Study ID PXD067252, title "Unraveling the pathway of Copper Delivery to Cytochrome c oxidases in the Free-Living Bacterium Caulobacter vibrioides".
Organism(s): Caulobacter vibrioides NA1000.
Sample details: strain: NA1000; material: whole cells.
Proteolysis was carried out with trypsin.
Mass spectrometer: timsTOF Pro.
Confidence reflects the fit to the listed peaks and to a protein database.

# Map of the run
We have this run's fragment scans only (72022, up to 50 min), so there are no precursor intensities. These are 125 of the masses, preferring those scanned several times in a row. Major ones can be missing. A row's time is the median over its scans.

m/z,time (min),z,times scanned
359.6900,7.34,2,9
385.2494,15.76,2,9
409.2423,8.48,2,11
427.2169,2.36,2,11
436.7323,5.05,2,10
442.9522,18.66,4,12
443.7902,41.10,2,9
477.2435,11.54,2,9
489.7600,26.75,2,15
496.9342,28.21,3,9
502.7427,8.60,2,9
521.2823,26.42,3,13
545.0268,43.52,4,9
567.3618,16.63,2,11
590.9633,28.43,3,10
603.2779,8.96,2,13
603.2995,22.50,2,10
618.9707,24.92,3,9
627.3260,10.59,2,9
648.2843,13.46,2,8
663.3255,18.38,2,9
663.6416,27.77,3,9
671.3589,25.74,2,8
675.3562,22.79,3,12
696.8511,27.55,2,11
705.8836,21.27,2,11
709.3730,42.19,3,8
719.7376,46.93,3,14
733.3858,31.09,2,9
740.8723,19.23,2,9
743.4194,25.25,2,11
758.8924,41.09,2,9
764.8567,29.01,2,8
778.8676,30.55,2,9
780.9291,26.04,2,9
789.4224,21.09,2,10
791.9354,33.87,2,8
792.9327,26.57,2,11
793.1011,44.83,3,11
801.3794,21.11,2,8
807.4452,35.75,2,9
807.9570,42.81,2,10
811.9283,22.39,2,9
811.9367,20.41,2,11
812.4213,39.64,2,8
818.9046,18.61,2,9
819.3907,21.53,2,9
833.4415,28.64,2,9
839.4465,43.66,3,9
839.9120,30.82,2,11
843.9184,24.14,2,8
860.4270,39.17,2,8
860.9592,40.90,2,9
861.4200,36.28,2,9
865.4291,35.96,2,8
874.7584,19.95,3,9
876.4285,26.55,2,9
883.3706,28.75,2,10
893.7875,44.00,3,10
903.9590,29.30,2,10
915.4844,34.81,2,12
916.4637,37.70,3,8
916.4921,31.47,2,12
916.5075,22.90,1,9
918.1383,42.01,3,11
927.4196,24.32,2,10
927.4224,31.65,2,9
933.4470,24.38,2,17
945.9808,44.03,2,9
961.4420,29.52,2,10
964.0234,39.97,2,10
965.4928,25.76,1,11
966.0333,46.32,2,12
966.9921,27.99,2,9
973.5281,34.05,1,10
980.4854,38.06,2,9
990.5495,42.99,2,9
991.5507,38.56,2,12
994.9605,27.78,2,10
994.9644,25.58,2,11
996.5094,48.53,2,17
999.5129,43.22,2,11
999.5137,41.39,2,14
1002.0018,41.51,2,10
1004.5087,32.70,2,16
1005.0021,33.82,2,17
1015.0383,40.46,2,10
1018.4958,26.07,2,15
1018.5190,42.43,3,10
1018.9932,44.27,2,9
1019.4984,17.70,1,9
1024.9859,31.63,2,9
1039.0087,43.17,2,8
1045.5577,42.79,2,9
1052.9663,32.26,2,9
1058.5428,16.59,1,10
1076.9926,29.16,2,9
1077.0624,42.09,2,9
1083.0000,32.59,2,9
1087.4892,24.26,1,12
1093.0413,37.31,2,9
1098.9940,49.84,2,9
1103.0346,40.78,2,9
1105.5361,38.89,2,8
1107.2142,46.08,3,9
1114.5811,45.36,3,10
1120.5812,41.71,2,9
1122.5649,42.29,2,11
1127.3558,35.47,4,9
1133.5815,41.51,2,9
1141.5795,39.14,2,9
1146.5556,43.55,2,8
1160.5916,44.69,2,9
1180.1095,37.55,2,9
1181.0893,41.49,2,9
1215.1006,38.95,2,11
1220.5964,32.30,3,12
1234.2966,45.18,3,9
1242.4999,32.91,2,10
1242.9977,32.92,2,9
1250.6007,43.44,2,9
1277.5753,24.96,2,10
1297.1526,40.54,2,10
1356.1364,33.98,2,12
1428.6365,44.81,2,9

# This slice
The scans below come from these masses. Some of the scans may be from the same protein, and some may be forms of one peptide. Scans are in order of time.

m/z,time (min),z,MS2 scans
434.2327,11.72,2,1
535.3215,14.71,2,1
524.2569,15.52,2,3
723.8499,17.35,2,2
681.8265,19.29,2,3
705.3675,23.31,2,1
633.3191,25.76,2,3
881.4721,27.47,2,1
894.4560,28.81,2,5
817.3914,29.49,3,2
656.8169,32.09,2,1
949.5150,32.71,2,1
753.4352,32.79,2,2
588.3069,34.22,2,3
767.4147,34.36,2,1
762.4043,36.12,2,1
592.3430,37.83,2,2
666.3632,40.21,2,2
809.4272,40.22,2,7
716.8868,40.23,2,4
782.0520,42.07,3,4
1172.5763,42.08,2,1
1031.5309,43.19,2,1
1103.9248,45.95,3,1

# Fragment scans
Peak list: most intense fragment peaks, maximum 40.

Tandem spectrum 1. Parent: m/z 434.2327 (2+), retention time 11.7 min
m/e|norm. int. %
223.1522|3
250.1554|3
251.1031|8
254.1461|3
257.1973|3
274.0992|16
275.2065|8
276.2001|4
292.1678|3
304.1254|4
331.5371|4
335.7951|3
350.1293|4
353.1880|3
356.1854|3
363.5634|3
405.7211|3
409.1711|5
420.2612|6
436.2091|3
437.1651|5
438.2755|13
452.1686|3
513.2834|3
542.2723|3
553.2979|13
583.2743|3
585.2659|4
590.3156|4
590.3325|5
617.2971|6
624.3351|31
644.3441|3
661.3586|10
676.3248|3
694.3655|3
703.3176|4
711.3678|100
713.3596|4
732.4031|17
Sequence: GVSADYKK (confident)
Source protein: Regulatory protein FlaEY (flaEY, P15345)
Explained peaks:
y(6): 711.3678
y(5): 624.3351
y(3): 438.2755
y(4): 553.2979
y(2): 275.2065
y(3)-H2O: 420.2612
internal SADY: 437.1651
internal YK: 292.1678
y(7)++: 405.7211
y(6)++: 356.1854
y(2)-H2O: 257.1973

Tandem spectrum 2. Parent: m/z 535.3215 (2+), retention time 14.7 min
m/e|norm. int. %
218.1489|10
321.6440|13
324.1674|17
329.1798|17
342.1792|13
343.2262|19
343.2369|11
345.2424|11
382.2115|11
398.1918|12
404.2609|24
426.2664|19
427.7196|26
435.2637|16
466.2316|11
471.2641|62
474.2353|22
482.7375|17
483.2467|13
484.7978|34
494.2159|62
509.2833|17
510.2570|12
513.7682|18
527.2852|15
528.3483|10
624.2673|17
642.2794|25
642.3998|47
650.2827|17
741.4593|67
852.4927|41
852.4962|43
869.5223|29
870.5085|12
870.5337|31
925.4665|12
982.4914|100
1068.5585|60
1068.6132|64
Sequence: TVQVNGKPVK (confident)
Source protein: Regulatory protein FlaEY (flaEY, P15345)
Explained peaks:
y(7): 741.4593
y(6): 642.3998
y(8)-NH3: 852.4927
y(9)++: 484.7978
y(8): 869.5223
b(3): 329.1798
y(8)++: 435.2637
internal QVN: 342.1792
y(3): 343.2369
y(5): 528.3483

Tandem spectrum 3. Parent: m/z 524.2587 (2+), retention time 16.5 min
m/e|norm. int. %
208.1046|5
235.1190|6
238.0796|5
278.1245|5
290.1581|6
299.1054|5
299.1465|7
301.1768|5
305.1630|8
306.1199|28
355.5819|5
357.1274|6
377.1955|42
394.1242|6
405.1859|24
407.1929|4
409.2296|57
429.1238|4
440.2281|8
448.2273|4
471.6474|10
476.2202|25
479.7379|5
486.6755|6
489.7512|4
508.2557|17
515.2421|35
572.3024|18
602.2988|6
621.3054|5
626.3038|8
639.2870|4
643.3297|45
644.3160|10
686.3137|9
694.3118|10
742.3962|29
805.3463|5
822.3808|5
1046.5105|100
Sequence: [-17.0265]-QGHVAYPHR (confident)
Source protein: Succinyl-diaminopimelate desuccinylase (dapE, B8GYE7)
Explained peaks:
y(3): 409.2296
y(5): 643.3297
y(6): 742.3962
b(3): 306.1199
b(5): 476.2202
b(4): 405.1859
y(4): 572.3024
y(7)++: 440.2281
y(5)-NH3: 626.3038
internal PH: 235.1190
a(3): 278.1245
b(6): 639.2870
a(5): 448.2273

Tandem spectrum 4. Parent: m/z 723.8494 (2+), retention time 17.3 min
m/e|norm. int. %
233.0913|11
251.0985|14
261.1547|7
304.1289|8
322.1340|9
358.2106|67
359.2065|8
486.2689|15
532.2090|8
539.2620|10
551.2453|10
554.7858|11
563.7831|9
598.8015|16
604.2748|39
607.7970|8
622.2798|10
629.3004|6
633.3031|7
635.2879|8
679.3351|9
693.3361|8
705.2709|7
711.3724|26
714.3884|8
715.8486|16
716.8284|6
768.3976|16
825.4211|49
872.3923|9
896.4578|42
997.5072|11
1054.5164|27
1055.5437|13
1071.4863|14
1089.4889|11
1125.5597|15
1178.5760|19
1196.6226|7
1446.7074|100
Sequence: YSAAGTAGGPGAGAPGGK (confident)
Source protein: Regulatory protein FlaEY (flaEY, P15345)
Explained peaks:
y(4): 358.2106
y(11): 825.4211
y(12): 896.4578
b(7)-H2O: 604.2748
y(14): 1054.5164
y(9): 711.3724
y(16)-H2O: 1178.5760
y(10): 768.3976
y(16)++: 598.8015
y(15): 1125.5597
y(6): 486.2689
b(2): 251.0985
b(14)-H2O: 1071.4863
b(2)-H2O: 233.0913
b(14): 1089.4889
y(13): 997.5072
b(6): 551.2453
b(7): 622.2798
b(11)-H2O: 872.3923
b(3): 322.1340
b(3)-H2O: 304.1289
y(16): 1196.6226
y(17)-H2O++: 633.3031
y(3): 261.1547

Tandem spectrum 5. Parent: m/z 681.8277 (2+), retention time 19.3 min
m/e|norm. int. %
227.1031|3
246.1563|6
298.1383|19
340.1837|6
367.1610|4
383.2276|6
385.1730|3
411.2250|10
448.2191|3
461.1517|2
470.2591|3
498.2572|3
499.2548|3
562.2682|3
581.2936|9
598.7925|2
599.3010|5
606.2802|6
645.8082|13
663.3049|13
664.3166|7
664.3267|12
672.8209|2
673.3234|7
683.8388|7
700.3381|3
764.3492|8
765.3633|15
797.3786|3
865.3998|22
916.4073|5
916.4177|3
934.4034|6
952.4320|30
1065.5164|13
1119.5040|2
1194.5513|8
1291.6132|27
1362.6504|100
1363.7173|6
Sequence: APELSTTGGTSDAR (confident)
Source protein: Succinyl-diaminopimelate desuccinylase (dapE, B8GYE7)
Explained peaks:
parent: 1362.6504
y(10): 952.4320
y(13): 1291.6132
y(9): 865.3998
b(3): 298.1383
y(11): 1065.5164
y(7): 663.3049
b(4): 411.2250
b(6)-H2O: 581.2936
y(8): 764.3492
y(12): 1194.5513
parent-NH3++: 673.3234
y(2): 246.1563
internal PEL: 340.1837
y(6): 606.2802
a(4): 383.2276
b(6): 599.3010
internal PE: 227.1031
b(5): 498.2572
y(4): 448.2191
b(7): 700.3381
a(5): 470.2591
parent-H2O++: 672.8209

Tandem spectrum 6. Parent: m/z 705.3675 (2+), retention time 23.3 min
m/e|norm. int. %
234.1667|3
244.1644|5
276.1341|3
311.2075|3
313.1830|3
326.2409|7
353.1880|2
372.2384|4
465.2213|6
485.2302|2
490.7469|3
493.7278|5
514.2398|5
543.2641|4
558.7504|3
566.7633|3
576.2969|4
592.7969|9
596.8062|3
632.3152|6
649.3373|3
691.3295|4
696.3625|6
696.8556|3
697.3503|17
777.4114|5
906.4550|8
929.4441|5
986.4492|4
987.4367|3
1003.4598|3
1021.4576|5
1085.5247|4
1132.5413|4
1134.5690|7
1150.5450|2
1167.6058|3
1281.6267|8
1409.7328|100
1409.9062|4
Sequence: KFIDEGANTSSLK (confident)
Source protein: Regulatory protein FlaEY (flaEY, P15345)
Explained peaks:
parent: 1409.7328
y(9): 906.4550
y(12): 1281.6267
y(11): 1134.5690
parent-H2O++: 696.3625
b(12)++: 632.3152
y(8): 777.4114
b(11)-H2O: 1132.5413
parent-NH3++: 696.8556
b(11)-H2O++: 566.7633
y(10)-H2O: 1003.4598
b(11): 1150.5450
Apparently also in the isolation window: IIVVGHTDTSGSPK [z=2] - y(2) 244.1644, y(6) 576.2969, y(7) 691.3295, y(10) 986.4492, y(11) 1085.5247, b(12) 1167.6058

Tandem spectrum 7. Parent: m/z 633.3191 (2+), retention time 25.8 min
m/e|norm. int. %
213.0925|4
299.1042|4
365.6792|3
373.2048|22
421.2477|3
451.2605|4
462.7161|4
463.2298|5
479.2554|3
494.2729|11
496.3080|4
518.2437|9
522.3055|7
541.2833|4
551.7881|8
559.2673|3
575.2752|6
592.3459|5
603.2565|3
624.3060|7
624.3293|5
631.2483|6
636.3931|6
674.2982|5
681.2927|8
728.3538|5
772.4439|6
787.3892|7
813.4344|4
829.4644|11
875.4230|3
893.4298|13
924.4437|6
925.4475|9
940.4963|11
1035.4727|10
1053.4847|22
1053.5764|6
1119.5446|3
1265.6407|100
Sequence: YDSAGHLLYAR (confident)
Source protein: Regulatory protein FlaEY (flaEY, P15345)
Explained peaks:
y(9)++: 494.2729
y(7): 829.4644
y(10)++: 551.7881
y(4): 522.3055
parent-H2O++: 624.3060
y(6): 772.4439
b(6): 631.2483
a(6): 603.2565

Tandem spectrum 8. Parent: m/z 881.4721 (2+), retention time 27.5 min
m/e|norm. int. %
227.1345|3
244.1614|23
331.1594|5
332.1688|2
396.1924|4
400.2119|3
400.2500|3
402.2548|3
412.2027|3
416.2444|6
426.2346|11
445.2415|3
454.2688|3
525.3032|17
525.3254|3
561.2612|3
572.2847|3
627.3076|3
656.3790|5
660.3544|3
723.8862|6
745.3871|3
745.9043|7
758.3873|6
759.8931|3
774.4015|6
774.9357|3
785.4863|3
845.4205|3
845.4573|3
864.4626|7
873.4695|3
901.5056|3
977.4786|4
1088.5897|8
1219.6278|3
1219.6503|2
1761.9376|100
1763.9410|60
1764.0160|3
Sequence: LTTGAVMTSDKGTVGVPK (probable)
Source protein: Regulatory protein FlaEY (flaEY, P15345)
Explained peaks:
parent: 1761.9376
y(2): 244.1614
b(6)-H2O: 525.3032
b(5)-H2O: 426.2346
y(11): 1088.5897
y(15)++: 723.8862
y(16)++: 774.4015
internal SDK: 331.1594
b(10): 977.4786
y(4): 400.2500
y(12): 1219.6278
y(8): 785.4863
b(16)++: 759.8931
y(2)-NH3: 227.1345

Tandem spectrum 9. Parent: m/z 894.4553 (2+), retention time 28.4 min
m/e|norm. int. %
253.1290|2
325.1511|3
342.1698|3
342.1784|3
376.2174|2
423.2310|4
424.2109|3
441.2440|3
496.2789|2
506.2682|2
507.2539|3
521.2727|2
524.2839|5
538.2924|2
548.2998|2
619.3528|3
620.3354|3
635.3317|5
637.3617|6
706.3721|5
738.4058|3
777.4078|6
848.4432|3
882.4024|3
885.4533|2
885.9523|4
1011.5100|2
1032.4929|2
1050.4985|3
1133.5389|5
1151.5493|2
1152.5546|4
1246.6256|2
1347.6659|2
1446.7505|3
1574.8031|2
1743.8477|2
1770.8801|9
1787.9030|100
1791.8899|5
Sequence: VNGAVT[-18.0106]ITDSAAASATTAGK (probable)
Source protein: S-layer protein (rsaA, P35828)
Explained peaks:
parent: 1787.9030
y(9): 777.4078
b(7): 637.3617
b(6): 524.2839
y(13)-H2O: 1133.5389
y(7): 635.3317
y(8): 706.3721
parent-NH3++: 885.9523
b(5)-H2O: 423.2310
y(10): 848.4432
y(16): 1446.7505
b(4)-NH3: 325.1511
b(7)-NH3: 620.3354
b(6)-NH3: 507.2539
y(12): 1050.4985
b(5)-NH3: 424.2109
b(7)-H2O: 619.3528
b(4): 342.1784
b(8): 738.4058
b(5): 441.2440
y(4): 376.2174
y(13): 1151.5493
y(6): 548.2998
y(18): 1574.8031
y(12)-H2O: 1032.4929
parent-H2O++: 885.4533
b(6)-H2O: 506.2682
b(11): 1011.5100
y(15): 1347.6659
b(3)-H2O: 253.1290
y(14)-H2O: 1246.6256

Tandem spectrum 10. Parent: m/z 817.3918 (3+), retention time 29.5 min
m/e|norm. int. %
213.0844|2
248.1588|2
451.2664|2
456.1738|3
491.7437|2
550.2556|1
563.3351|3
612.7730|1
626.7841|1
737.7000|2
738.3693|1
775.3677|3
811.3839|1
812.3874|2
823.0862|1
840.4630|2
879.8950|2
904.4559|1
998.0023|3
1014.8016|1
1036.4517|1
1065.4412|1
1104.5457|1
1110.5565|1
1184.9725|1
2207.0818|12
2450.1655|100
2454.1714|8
Sequence: AGDPDPDKKAETDDGVFETTLTK (probable)
Source protein: Regulatory protein FlaEY (flaEY, P15345)
Explained peaks:
parent: 2450.1655
y(20): 2207.0818
y(5): 563.3351
b(5): 456.1738
y(18)++: 998.0023
y(2): 248.1588
b(17)++: 879.8950
parent-H2O+++: 811.3839
b(20)-H2O++: 1036.4517
y(10): 1110.5565

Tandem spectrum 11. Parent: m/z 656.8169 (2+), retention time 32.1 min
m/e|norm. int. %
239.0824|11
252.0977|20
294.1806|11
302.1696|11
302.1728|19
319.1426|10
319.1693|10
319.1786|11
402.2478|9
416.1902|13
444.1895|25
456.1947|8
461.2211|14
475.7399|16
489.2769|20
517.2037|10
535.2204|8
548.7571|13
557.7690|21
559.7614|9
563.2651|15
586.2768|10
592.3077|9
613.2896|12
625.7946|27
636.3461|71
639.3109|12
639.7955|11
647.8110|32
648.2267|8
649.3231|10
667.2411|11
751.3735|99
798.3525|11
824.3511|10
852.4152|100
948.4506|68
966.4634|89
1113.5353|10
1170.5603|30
Sequence: AAGFNTDFSVQR (confident)
Source protein: Regulatory protein FlaEY (flaEY, P15345)
Explained peaks:
y(7): 852.4152
y(6): 751.3735
y(8): 966.4634
y(5): 636.3461
y(8)-H2O: 948.4506
parent-H2O++: 647.8110
y(10): 1170.5603
b(5)-NH3: 444.1895
y(4): 489.2769
b(5): 461.2211
y(9)-NH3++: 548.7571
internal GFN: 319.1426
b(8): 824.3511
y(9): 1113.5353
y(3): 402.2478

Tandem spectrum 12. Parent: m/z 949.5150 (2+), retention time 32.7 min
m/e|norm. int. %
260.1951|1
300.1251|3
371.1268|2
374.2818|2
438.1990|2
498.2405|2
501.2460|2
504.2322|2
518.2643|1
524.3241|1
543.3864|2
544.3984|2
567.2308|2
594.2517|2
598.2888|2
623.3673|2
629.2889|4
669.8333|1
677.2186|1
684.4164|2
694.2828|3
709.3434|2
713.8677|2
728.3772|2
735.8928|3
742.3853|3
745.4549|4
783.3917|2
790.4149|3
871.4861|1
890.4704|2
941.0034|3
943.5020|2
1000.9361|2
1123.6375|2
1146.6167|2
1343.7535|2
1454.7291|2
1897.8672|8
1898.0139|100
Sequence: TDINGQPIKGESDVALLK (probable)
Source protein: Regulatory protein FlaEY (flaEY, P15345)
Explained peaks:
parent: 1898.0139
y(7): 745.4549
b(6): 629.2889
parent-NH3++: 941.0034
y(17)-NH3++: 890.4704
y(5): 543.3864
b(14): 1454.7291
y(2): 260.1951

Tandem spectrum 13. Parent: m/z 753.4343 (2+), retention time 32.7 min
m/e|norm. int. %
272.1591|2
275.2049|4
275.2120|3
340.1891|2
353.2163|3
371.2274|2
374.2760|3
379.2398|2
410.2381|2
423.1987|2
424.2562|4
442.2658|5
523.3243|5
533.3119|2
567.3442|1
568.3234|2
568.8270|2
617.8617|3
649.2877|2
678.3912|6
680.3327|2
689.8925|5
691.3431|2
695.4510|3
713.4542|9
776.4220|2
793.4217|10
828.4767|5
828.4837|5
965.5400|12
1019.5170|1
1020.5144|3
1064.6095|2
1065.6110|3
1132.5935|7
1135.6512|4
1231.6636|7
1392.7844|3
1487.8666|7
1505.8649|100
Sequence: LGTVAVHDPELVKK (confident)
Source protein: 1-(5-phosphoribosyl)-5-[(5-phosphoribosylamino)methylideneamino] imidazole-4-carboxamide isomerase (hisA, Q9A230)
Explained peaks:
parent: 1505.8649
y(8): 965.5400
b(8): 793.4217
y(6): 713.4542
b(11): 1132.5935
b(12): 1231.6636
b(7): 678.3912
b(5): 442.2658
y(7): 828.4837
b(6)-H2O: 523.3243
y(10): 1135.6512
y(2): 275.2049
b(5)-H2O: 424.2562
y(13): 1392.7844
y(11)++: 617.8617
y(3): 374.2760
b(4)-H2O: 353.2163
y(6)-H2O: 695.4510
b(4): 371.2274
internal AVHD: 423.1987
y(10)++ 13C: 568.8270
internal PEL: 340.1891
y(10)++: 568.3234
y(9): 1064.6095
b(3): 272.1591
b(10): 1019.5170

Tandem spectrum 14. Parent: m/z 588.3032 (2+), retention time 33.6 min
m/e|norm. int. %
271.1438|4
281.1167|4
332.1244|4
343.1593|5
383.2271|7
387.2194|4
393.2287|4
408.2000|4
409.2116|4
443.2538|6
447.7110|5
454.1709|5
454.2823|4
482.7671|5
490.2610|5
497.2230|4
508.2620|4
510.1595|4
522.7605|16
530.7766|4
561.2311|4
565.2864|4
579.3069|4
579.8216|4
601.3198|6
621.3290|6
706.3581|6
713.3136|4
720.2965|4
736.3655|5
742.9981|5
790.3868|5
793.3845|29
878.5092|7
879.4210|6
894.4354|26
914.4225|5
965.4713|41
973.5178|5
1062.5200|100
Sequence: LPATGDDFALR (confident)
Source protein: Regulatory protein FlaEY (flaEY, P15345)
Explained peaks:
y(10): 1062.5200
y(9): 965.4713
y(7): 793.3845
y(8): 894.4354
y(10)-H2O++: 522.7605
b(4): 383.2271
y(5): 621.3290
y(6): 736.3655
y(8)++: 447.7110
parent-H2O++: 579.3069

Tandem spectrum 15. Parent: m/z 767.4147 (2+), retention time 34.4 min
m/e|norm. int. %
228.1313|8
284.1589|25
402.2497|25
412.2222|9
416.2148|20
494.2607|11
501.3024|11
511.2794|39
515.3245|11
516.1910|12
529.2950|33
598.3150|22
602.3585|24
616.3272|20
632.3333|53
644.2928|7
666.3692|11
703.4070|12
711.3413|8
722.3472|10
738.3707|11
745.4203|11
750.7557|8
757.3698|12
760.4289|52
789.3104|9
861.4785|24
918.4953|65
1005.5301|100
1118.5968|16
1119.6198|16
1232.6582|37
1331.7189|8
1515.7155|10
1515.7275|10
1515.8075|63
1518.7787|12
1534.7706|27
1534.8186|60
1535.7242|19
Sequence: TTVNLSGTGTSLGIGR (confident)
Source protein: S-layer protein (rsaA, P35828)
Explained peaks:
y(11): 1005.5301
y(10): 918.4953
y(8): 760.4289
b(5)-H2O: 511.2794
y(13): 1232.6582
b(5): 529.2950
b(3)-H2O: 284.1589
y(4): 402.2497
y(9): 861.4785
y(6): 602.3585
b(6)-H2O: 598.3150
b(4): 416.2148
b(6): 616.3272
y(12): 1118.5968
b(8)-NH3: 757.3698
y(7): 703.4070
a(5): 501.3024
y(14)++: 666.3692
y(11)-H2O++: 494.2607
y(5): 515.3245
internal NL: 228.1313
y(14): 1331.7189

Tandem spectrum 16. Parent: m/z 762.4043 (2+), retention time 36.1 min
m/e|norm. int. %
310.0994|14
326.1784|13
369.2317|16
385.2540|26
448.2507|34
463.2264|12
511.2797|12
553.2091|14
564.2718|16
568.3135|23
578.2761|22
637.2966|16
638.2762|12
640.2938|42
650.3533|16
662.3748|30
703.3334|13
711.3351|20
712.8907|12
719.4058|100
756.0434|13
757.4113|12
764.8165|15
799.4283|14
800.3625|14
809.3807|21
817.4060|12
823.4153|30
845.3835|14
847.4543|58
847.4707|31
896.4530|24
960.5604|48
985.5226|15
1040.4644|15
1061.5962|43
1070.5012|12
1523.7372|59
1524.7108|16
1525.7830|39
Sequence: VFSETLQGTISSVR (probable)
Source protein: Regulatory protein FlaEY (flaEY, P15345)
Explained peaks:
y(7): 719.4058
y(9): 960.5604
y(10): 1061.5962
y(4): 448.2507
y(8): 847.4707
y(6): 662.3748
b(5): 564.2718
b(4): 463.2264

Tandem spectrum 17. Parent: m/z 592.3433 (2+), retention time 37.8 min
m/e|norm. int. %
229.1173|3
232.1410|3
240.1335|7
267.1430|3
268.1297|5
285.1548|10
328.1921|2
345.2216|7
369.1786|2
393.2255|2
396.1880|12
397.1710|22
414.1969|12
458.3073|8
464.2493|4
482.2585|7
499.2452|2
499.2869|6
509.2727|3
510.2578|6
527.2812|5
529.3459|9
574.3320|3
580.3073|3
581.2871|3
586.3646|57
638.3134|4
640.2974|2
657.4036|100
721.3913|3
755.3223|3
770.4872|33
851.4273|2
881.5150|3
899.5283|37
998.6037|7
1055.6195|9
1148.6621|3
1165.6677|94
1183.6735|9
Sequence: QGVEIAGAILGR (confident)
Source protein: 1-(5-phosphoribosyl)-5-[(5-phosphoribosylamino)methylideneamino] imidazole-4-carboxamide isomerase (hisA, Q9A230)
Explained peaks:
y(7): 657.4036
y(6): 586.3646
y(9): 899.5283
y(8): 770.4872
b(4)-NH3: 397.1710
b(4): 414.1969
b(4)-H2O: 396.1880
b(3): 285.1548
y(5): 529.3459
parent: 1183.6735
y(11): 1055.6195
y(4): 458.3073
y(3): 345.2216
y(10): 998.6037
b(5)-NH3: 510.2578
a(5): 499.2869
b(3)-NH3: 268.1297
b(5): 527.2812
b(7)-NH3: 638.3134
y(2): 232.1410
b(3)-H2O: 267.1430
b(5)-H2O: 509.2727
b(6)-NH3: 581.2871
internal VE: 229.1173
b(6)-H2O: 580.3073
y(9)-H2O: 881.5150

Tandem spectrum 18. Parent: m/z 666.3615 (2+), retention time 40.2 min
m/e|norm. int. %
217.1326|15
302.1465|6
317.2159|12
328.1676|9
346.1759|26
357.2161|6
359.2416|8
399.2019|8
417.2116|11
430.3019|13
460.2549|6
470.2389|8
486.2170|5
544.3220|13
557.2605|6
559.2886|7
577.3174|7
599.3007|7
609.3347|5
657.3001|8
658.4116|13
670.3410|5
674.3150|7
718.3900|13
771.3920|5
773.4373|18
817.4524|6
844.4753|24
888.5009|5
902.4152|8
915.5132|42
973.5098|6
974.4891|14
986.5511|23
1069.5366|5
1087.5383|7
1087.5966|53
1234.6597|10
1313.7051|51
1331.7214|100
Sequence: PFTAAADIDLAVK (confident)
Source protein: S-layer protein (rsaA, P35828)
Explained peaks:
parent: 1331.7214
y(11): 1087.5966
y(9): 915.5132
b(3): 346.1759
y(8): 844.4753
y(10): 986.5511
y(7): 773.4373
a(2): 217.1326
y(6): 658.4116
y(4): 430.3019
y(3): 317.2159
b(4): 417.2116
y(12): 1234.6597
b(3)-H2O: 328.1676
b(5)-H2O: 470.2389
b(9): 902.4152
b(4)-H2O: 399.2019
b(7): 674.3150
b(6): 559.2886

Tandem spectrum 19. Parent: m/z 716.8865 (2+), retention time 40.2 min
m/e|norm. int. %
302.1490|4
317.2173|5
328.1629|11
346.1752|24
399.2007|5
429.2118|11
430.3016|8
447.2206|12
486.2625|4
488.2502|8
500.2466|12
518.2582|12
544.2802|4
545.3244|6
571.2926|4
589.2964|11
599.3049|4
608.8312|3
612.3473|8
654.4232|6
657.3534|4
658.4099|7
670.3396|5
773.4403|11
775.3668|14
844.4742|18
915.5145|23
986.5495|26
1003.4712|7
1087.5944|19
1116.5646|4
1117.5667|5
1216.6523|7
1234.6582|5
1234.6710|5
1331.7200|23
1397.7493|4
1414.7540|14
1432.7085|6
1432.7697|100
Relative to scan 18, the neutral mass is about 101.05 Da heavier. The peaks in common include that scan's y(4), y(6), y(7), y(8), y(9), y(10), y(11) and y(12). Shifted by that mass: that scan's b(3) to 447.2206 (b(4) here), b(4) to 518.2582 (b(5) here), b(7) to 775.3668 (b(8) here), b(9) to 1003.4712 (b(10) here).
Sequence: TPFTAAADIDLAVK (confident)
Source protein: S-layer protein (rsaA, P35828)
Explained peaks:
parent: 1432.7697
y(10): 986.5495
b(3): 346.1752
y(13): 1331.7200
y(9): 915.5145
y(11): 1087.5944
y(8): 844.4742
b(8): 775.3668
b(5): 518.2582
b(5)-H2O: 500.2466
b(4): 447.2206
b(3)-H2O: 328.1629
y(7): 773.4403
b(6): 589.2964
b(4)-H2O: 429.2118
y(4): 430.3016
internal PFTAA: 488.2502
y(6): 658.4099
b(10): 1003.4712
y(12)-H2O: 1216.6523
y(5): 545.3244
y(12): 1234.6710
y(3): 317.2173
b(11) 13C: 1117.5667
b(6)-H2O: 571.2926
b(11): 1116.5646
y(13)-H2O++: 657.3534
y(12)-H2O++: 608.8312

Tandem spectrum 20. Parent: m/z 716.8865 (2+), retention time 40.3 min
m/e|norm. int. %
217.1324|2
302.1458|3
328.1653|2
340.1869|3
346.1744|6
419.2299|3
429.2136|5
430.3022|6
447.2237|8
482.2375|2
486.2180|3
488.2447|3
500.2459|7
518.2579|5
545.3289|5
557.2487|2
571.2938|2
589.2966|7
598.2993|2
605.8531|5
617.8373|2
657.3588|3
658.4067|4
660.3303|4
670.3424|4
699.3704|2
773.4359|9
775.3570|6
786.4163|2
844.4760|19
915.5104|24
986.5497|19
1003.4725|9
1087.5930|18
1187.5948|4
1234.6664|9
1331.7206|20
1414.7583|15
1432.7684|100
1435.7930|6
The same precursor as scan 19 and at about the same time. The peaks in common include that scan's y(6), y(7), y(8), y(9), y(10), y(11), y(12) and y(13).
Sequence: TPFTAAADIDLAVK (confident)
Source protein: S-layer protein (rsaA, P35828)
Explained peaks:
parent: 1432.7684
y(9): 915.5104
y(13): 1331.7206
y(10): 986.5497
y(8): 844.4760
y(11): 1087.5930
y(12): 1234.6664
y(7): 773.4359
b(10): 1003.4725
b(4): 447.2237
b(6): 589.2966
b(5)-H2O: 500.2459
b(3): 346.1744
y(4): 430.3022
b(8): 775.3570
b(5): 518.2579
b(4)-H2O: 429.2136
y(5): 545.3289
y(6): 658.4067
b(12): 1187.5948
b(7): 660.3303
y(13)-H2O++: 657.3588
a(4): 419.2299
b(6)-H2O: 571.2938
b(3)-H2O: 328.1653
y(12)++: 617.8373

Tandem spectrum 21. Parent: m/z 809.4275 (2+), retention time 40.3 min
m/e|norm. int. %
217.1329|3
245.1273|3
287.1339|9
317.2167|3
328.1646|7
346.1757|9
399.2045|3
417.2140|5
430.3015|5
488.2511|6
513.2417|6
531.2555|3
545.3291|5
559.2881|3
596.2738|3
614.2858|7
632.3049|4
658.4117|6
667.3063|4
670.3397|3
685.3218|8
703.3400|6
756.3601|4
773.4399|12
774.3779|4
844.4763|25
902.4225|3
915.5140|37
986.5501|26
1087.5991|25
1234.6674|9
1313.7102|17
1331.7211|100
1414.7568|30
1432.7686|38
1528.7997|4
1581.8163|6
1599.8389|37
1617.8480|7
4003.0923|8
Relative to scan 19, the neutral mass is about 185.08 Da heavier. The peaks in common include scan 19's y(6), y(7), y(8), y(9), y(10), y(11), y(12) and y(13). Moved by the same mass: that scan's b(3) to 531.2555 (b(5) here), b(4) to 632.3049 (b(6) here), b(5) to 703.3400 (b(7) here), b(6) to 774.3779 (b(8) here).
Sequence: ANTPFTAAADIDLAVK (confident)
Source protein: S-layer protein (rsaA, P35828)
Explained peaks:
y(13): 1331.7211
y(14): 1432.7686
y(9): 915.5140
y(14)-H2O: 1414.7568
y(10): 986.5501
y(11): 1087.5991
y(8): 844.4763
y(13)-H2O: 1313.7102
y(7): 773.4399
y(12): 1234.6674
internal TPF: 346.1757
b(3): 287.1339
parent: 1617.8480
internal TPF-H2O: 328.1646
b(5)-H2O: 513.2417
internal PFTAA: 488.2511
y(6): 658.4117
b(7): 703.3400
y(4): 430.3015
y(5): 545.3291
internal PFTA: 417.2140
b(8)-H2O: 756.3601
y(15)-H2O: 1528.7997
b(6): 632.3049
b(8): 774.3779
internal PF: 245.1273
b(5): 531.2555
y(3): 317.2167
internal PF-CO: 217.1329
internal PFTAAA: 559.2881

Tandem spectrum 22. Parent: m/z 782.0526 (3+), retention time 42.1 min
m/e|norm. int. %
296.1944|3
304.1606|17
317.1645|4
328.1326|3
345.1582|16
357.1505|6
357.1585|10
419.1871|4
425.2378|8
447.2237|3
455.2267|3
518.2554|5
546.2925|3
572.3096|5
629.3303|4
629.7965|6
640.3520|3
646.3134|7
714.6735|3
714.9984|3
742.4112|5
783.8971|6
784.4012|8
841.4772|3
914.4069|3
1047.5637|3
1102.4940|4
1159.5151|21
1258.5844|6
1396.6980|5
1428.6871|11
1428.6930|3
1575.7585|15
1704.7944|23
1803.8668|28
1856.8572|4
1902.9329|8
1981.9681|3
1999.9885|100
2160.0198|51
Sequence: ALC[+57.0215]PVVEFGLVGSTMHQVDER (confident)
Source protein: Succinyl-diaminopimelate desuccinylase (dapE, B8GYE7)
Explained peaks:
y(18): 1999.9885
y(19): 2160.0198
y(16): 1803.8668
y(15): 1704.7944
y(10): 1159.5151
y(2): 304.1606
b(3): 345.1582
y(14): 1575.7585
y(13): 1428.6871
internal C[+57.0215]PV: 357.1585
internal PVVE: 425.2378
y(17): 1902.9329
y(5): 646.3134
y(11)++: 629.7965
y(11): 1258.5844
internal PVVEF: 572.3096
y(4): 518.2554
internal PVVEFG: 629.3303
a(3): 317.1645
y(3): 419.1871
y(9): 1102.4940
y(18)-H2O: 1981.9681
internal EFGL: 447.2237
b(6): 640.3520
internal PVV: 296.1944
y(7): 914.4069

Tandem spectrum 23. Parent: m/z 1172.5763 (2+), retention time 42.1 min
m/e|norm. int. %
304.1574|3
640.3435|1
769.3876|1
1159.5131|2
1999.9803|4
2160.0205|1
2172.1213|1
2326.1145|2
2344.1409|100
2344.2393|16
Same neutral mass as scan 22, at another charge and at about the same time. Shared peaks include that scan's b(6), y(2), y(10), y(18) and y(19).
Sequence: ALC[+57.0215]PVVEFGLVGSTMHQVDER (probable)
Source protein: Succinyl-diaminopimelate desuccinylase (dapE, B8GYE7)
Explained peaks:
parent: 2344.1409
y(18): 1999.9803
y(2): 304.1574
y(10): 1159.5131
y(19): 2160.0205
b(7): 769.3876
b(6): 640.3435

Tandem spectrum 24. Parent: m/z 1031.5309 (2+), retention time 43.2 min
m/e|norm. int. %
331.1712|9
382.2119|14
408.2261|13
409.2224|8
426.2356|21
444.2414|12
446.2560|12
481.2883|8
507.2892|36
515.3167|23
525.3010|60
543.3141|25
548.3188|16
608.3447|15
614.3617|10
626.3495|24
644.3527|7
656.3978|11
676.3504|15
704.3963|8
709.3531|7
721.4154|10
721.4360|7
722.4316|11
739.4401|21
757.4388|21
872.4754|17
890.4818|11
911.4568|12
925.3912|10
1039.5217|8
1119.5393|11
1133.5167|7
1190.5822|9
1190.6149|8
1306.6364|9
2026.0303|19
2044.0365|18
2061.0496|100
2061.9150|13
Sequence: GALTTVTIDANDTLETLADK (probable)
Source protein: Regulatory protein FlaEY (flaEY, P15345)
Explained peaks:
b(6)-H2O: 525.3010
b(6): 543.3141
b(7)-H2O: 626.3495
a(6): 515.3167
b(8)-H2O: 739.4401
b(5)-H2O: 426.2356
b(8): 757.4388
b(9): 872.4754
y(6): 676.3504
b(5): 444.2414
y(4): 446.2560
y(10): 1119.5393
y(8): 890.4818
y(11): 1190.5822
b(11)-H2O: 1039.5217
b(7): 644.3527

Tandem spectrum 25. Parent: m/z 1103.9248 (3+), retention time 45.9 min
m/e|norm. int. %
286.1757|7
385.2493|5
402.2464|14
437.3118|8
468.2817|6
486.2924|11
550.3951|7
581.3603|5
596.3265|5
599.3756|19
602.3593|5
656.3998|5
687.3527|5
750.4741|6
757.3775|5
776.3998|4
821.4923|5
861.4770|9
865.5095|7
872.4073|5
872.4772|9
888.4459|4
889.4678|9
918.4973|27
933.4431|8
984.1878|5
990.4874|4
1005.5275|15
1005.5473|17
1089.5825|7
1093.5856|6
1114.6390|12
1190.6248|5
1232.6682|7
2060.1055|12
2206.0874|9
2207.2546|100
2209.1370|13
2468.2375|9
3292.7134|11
Against scan 15, the neutral mass is about 1775.94 Da heavier. Shared peaks include that scan's y(4), y(6), y(9), y(10), y(11) and y(13).
Sequence: IATVTLGSFGAATIDSSALTTVNLSGTGTSLGIGR (probable)
Source protein: S-layer protein (rsaA, P35828)
Explained peaks:
y(10): 918.4973
b(6): 599.3756
y(11): 1005.5275
y(4): 402.2464
b(22)-H2O: 2060.1055
b(5): 486.2924
y(9): 861.4770
b(9)-H2O: 872.4772
b(3): 286.1757
b(12): 1089.5825
y(13): 1232.6682
b(5)-H2O: 468.2817
b(6)-H2O: 581.3603
b(7): 656.3998
b(13): 1190.6248
y(6): 602.3593
b(4): 385.2493

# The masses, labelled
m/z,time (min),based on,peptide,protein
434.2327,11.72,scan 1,GVSADYKK,flaEY
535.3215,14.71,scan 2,TVQVNGKPVK,flaEY
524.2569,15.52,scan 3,[-17.0265]-QGHVAYPHR,dapE
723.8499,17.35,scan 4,YSAAGTAGGPGAGAPGGK,flaEY
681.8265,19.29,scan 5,APELSTTGGTSDAR,dapE
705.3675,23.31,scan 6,KFIDEGANTSSLK,flaEY
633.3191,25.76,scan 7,YDSAGHLLYAR,flaEY
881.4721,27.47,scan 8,LTTGAVMTSDKGTVGVPK,flaEY
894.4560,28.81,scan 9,VNGAVT[-18.0106]ITDSAAASATTAGK,rsaA
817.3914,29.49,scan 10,AGDPDPDKKAETDDGVFETTLTK,flaEY
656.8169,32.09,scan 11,AAGFNTDFSVQR,flaEY
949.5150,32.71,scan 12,TDINGQPIKGESDVALLK,flaEY
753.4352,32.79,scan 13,LGTVAVHDPELVKK,hisA
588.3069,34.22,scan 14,LPATGDDFALR,flaEY
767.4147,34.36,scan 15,TTVNLSGTGTSLGIGR,rsaA
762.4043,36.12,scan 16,VFSETLQGTISSVR,flaEY
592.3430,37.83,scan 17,QGVEIAGAILGR,hisA
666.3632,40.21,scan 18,PFTAAADIDLAVK,rsaA
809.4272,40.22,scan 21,ANTPFTAAADIDLAVK,rsaA
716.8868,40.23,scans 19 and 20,TPFTAAADIDLAVK,rsaA
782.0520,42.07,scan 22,ALC[+57.0215]PVVEFGLVGSTMHQVDER,dapE
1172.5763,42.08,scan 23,ALC[+57.0215]PVVEFGLVGSTMHQVDER,dapE
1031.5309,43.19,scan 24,GALTTVTIDANDTLETLADK,flaEY
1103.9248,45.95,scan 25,IATVTLGSFGAATIDSSALTTVNLSGTGTSLGIGR,rsaA

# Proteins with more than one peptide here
- Scans 1, 2, 4, 6, 7, 8, 10, 11, 12, 14, 16 and 24: 12 peptides of Regulatory protein FlaEY (flaEY, P15345). These scans cover residues 63-83, 139-156, 224-235, 242-262, 288-342, 366-394 and 780-799 of its 954 residues.
- Scans 3, 5, 22 and 23: 3 peptides of Succinyl-diaminopimelate desuccinylase (dapE, B8GYE7). These scans cover residues 196-204, 324-337 and 341-361 of its 386 residues.
- Scans 9, 15, 18, 19, 20, 21 and 25: 6 peptides of S-layer protein (rsaA, P35828). These scans cover residues 178-193 and 475-529 of its 1026 residues.
- Scans 13 and 17: 2 peptides of 1-(5-phosphoribosyl)-5-[(5-phosphoribosylamino)methylideneamino] imidazole-4-carboxamide isomerase (hisA, Q9A230). These scans cover residues 102-115 and 212-223 of its 241 residues.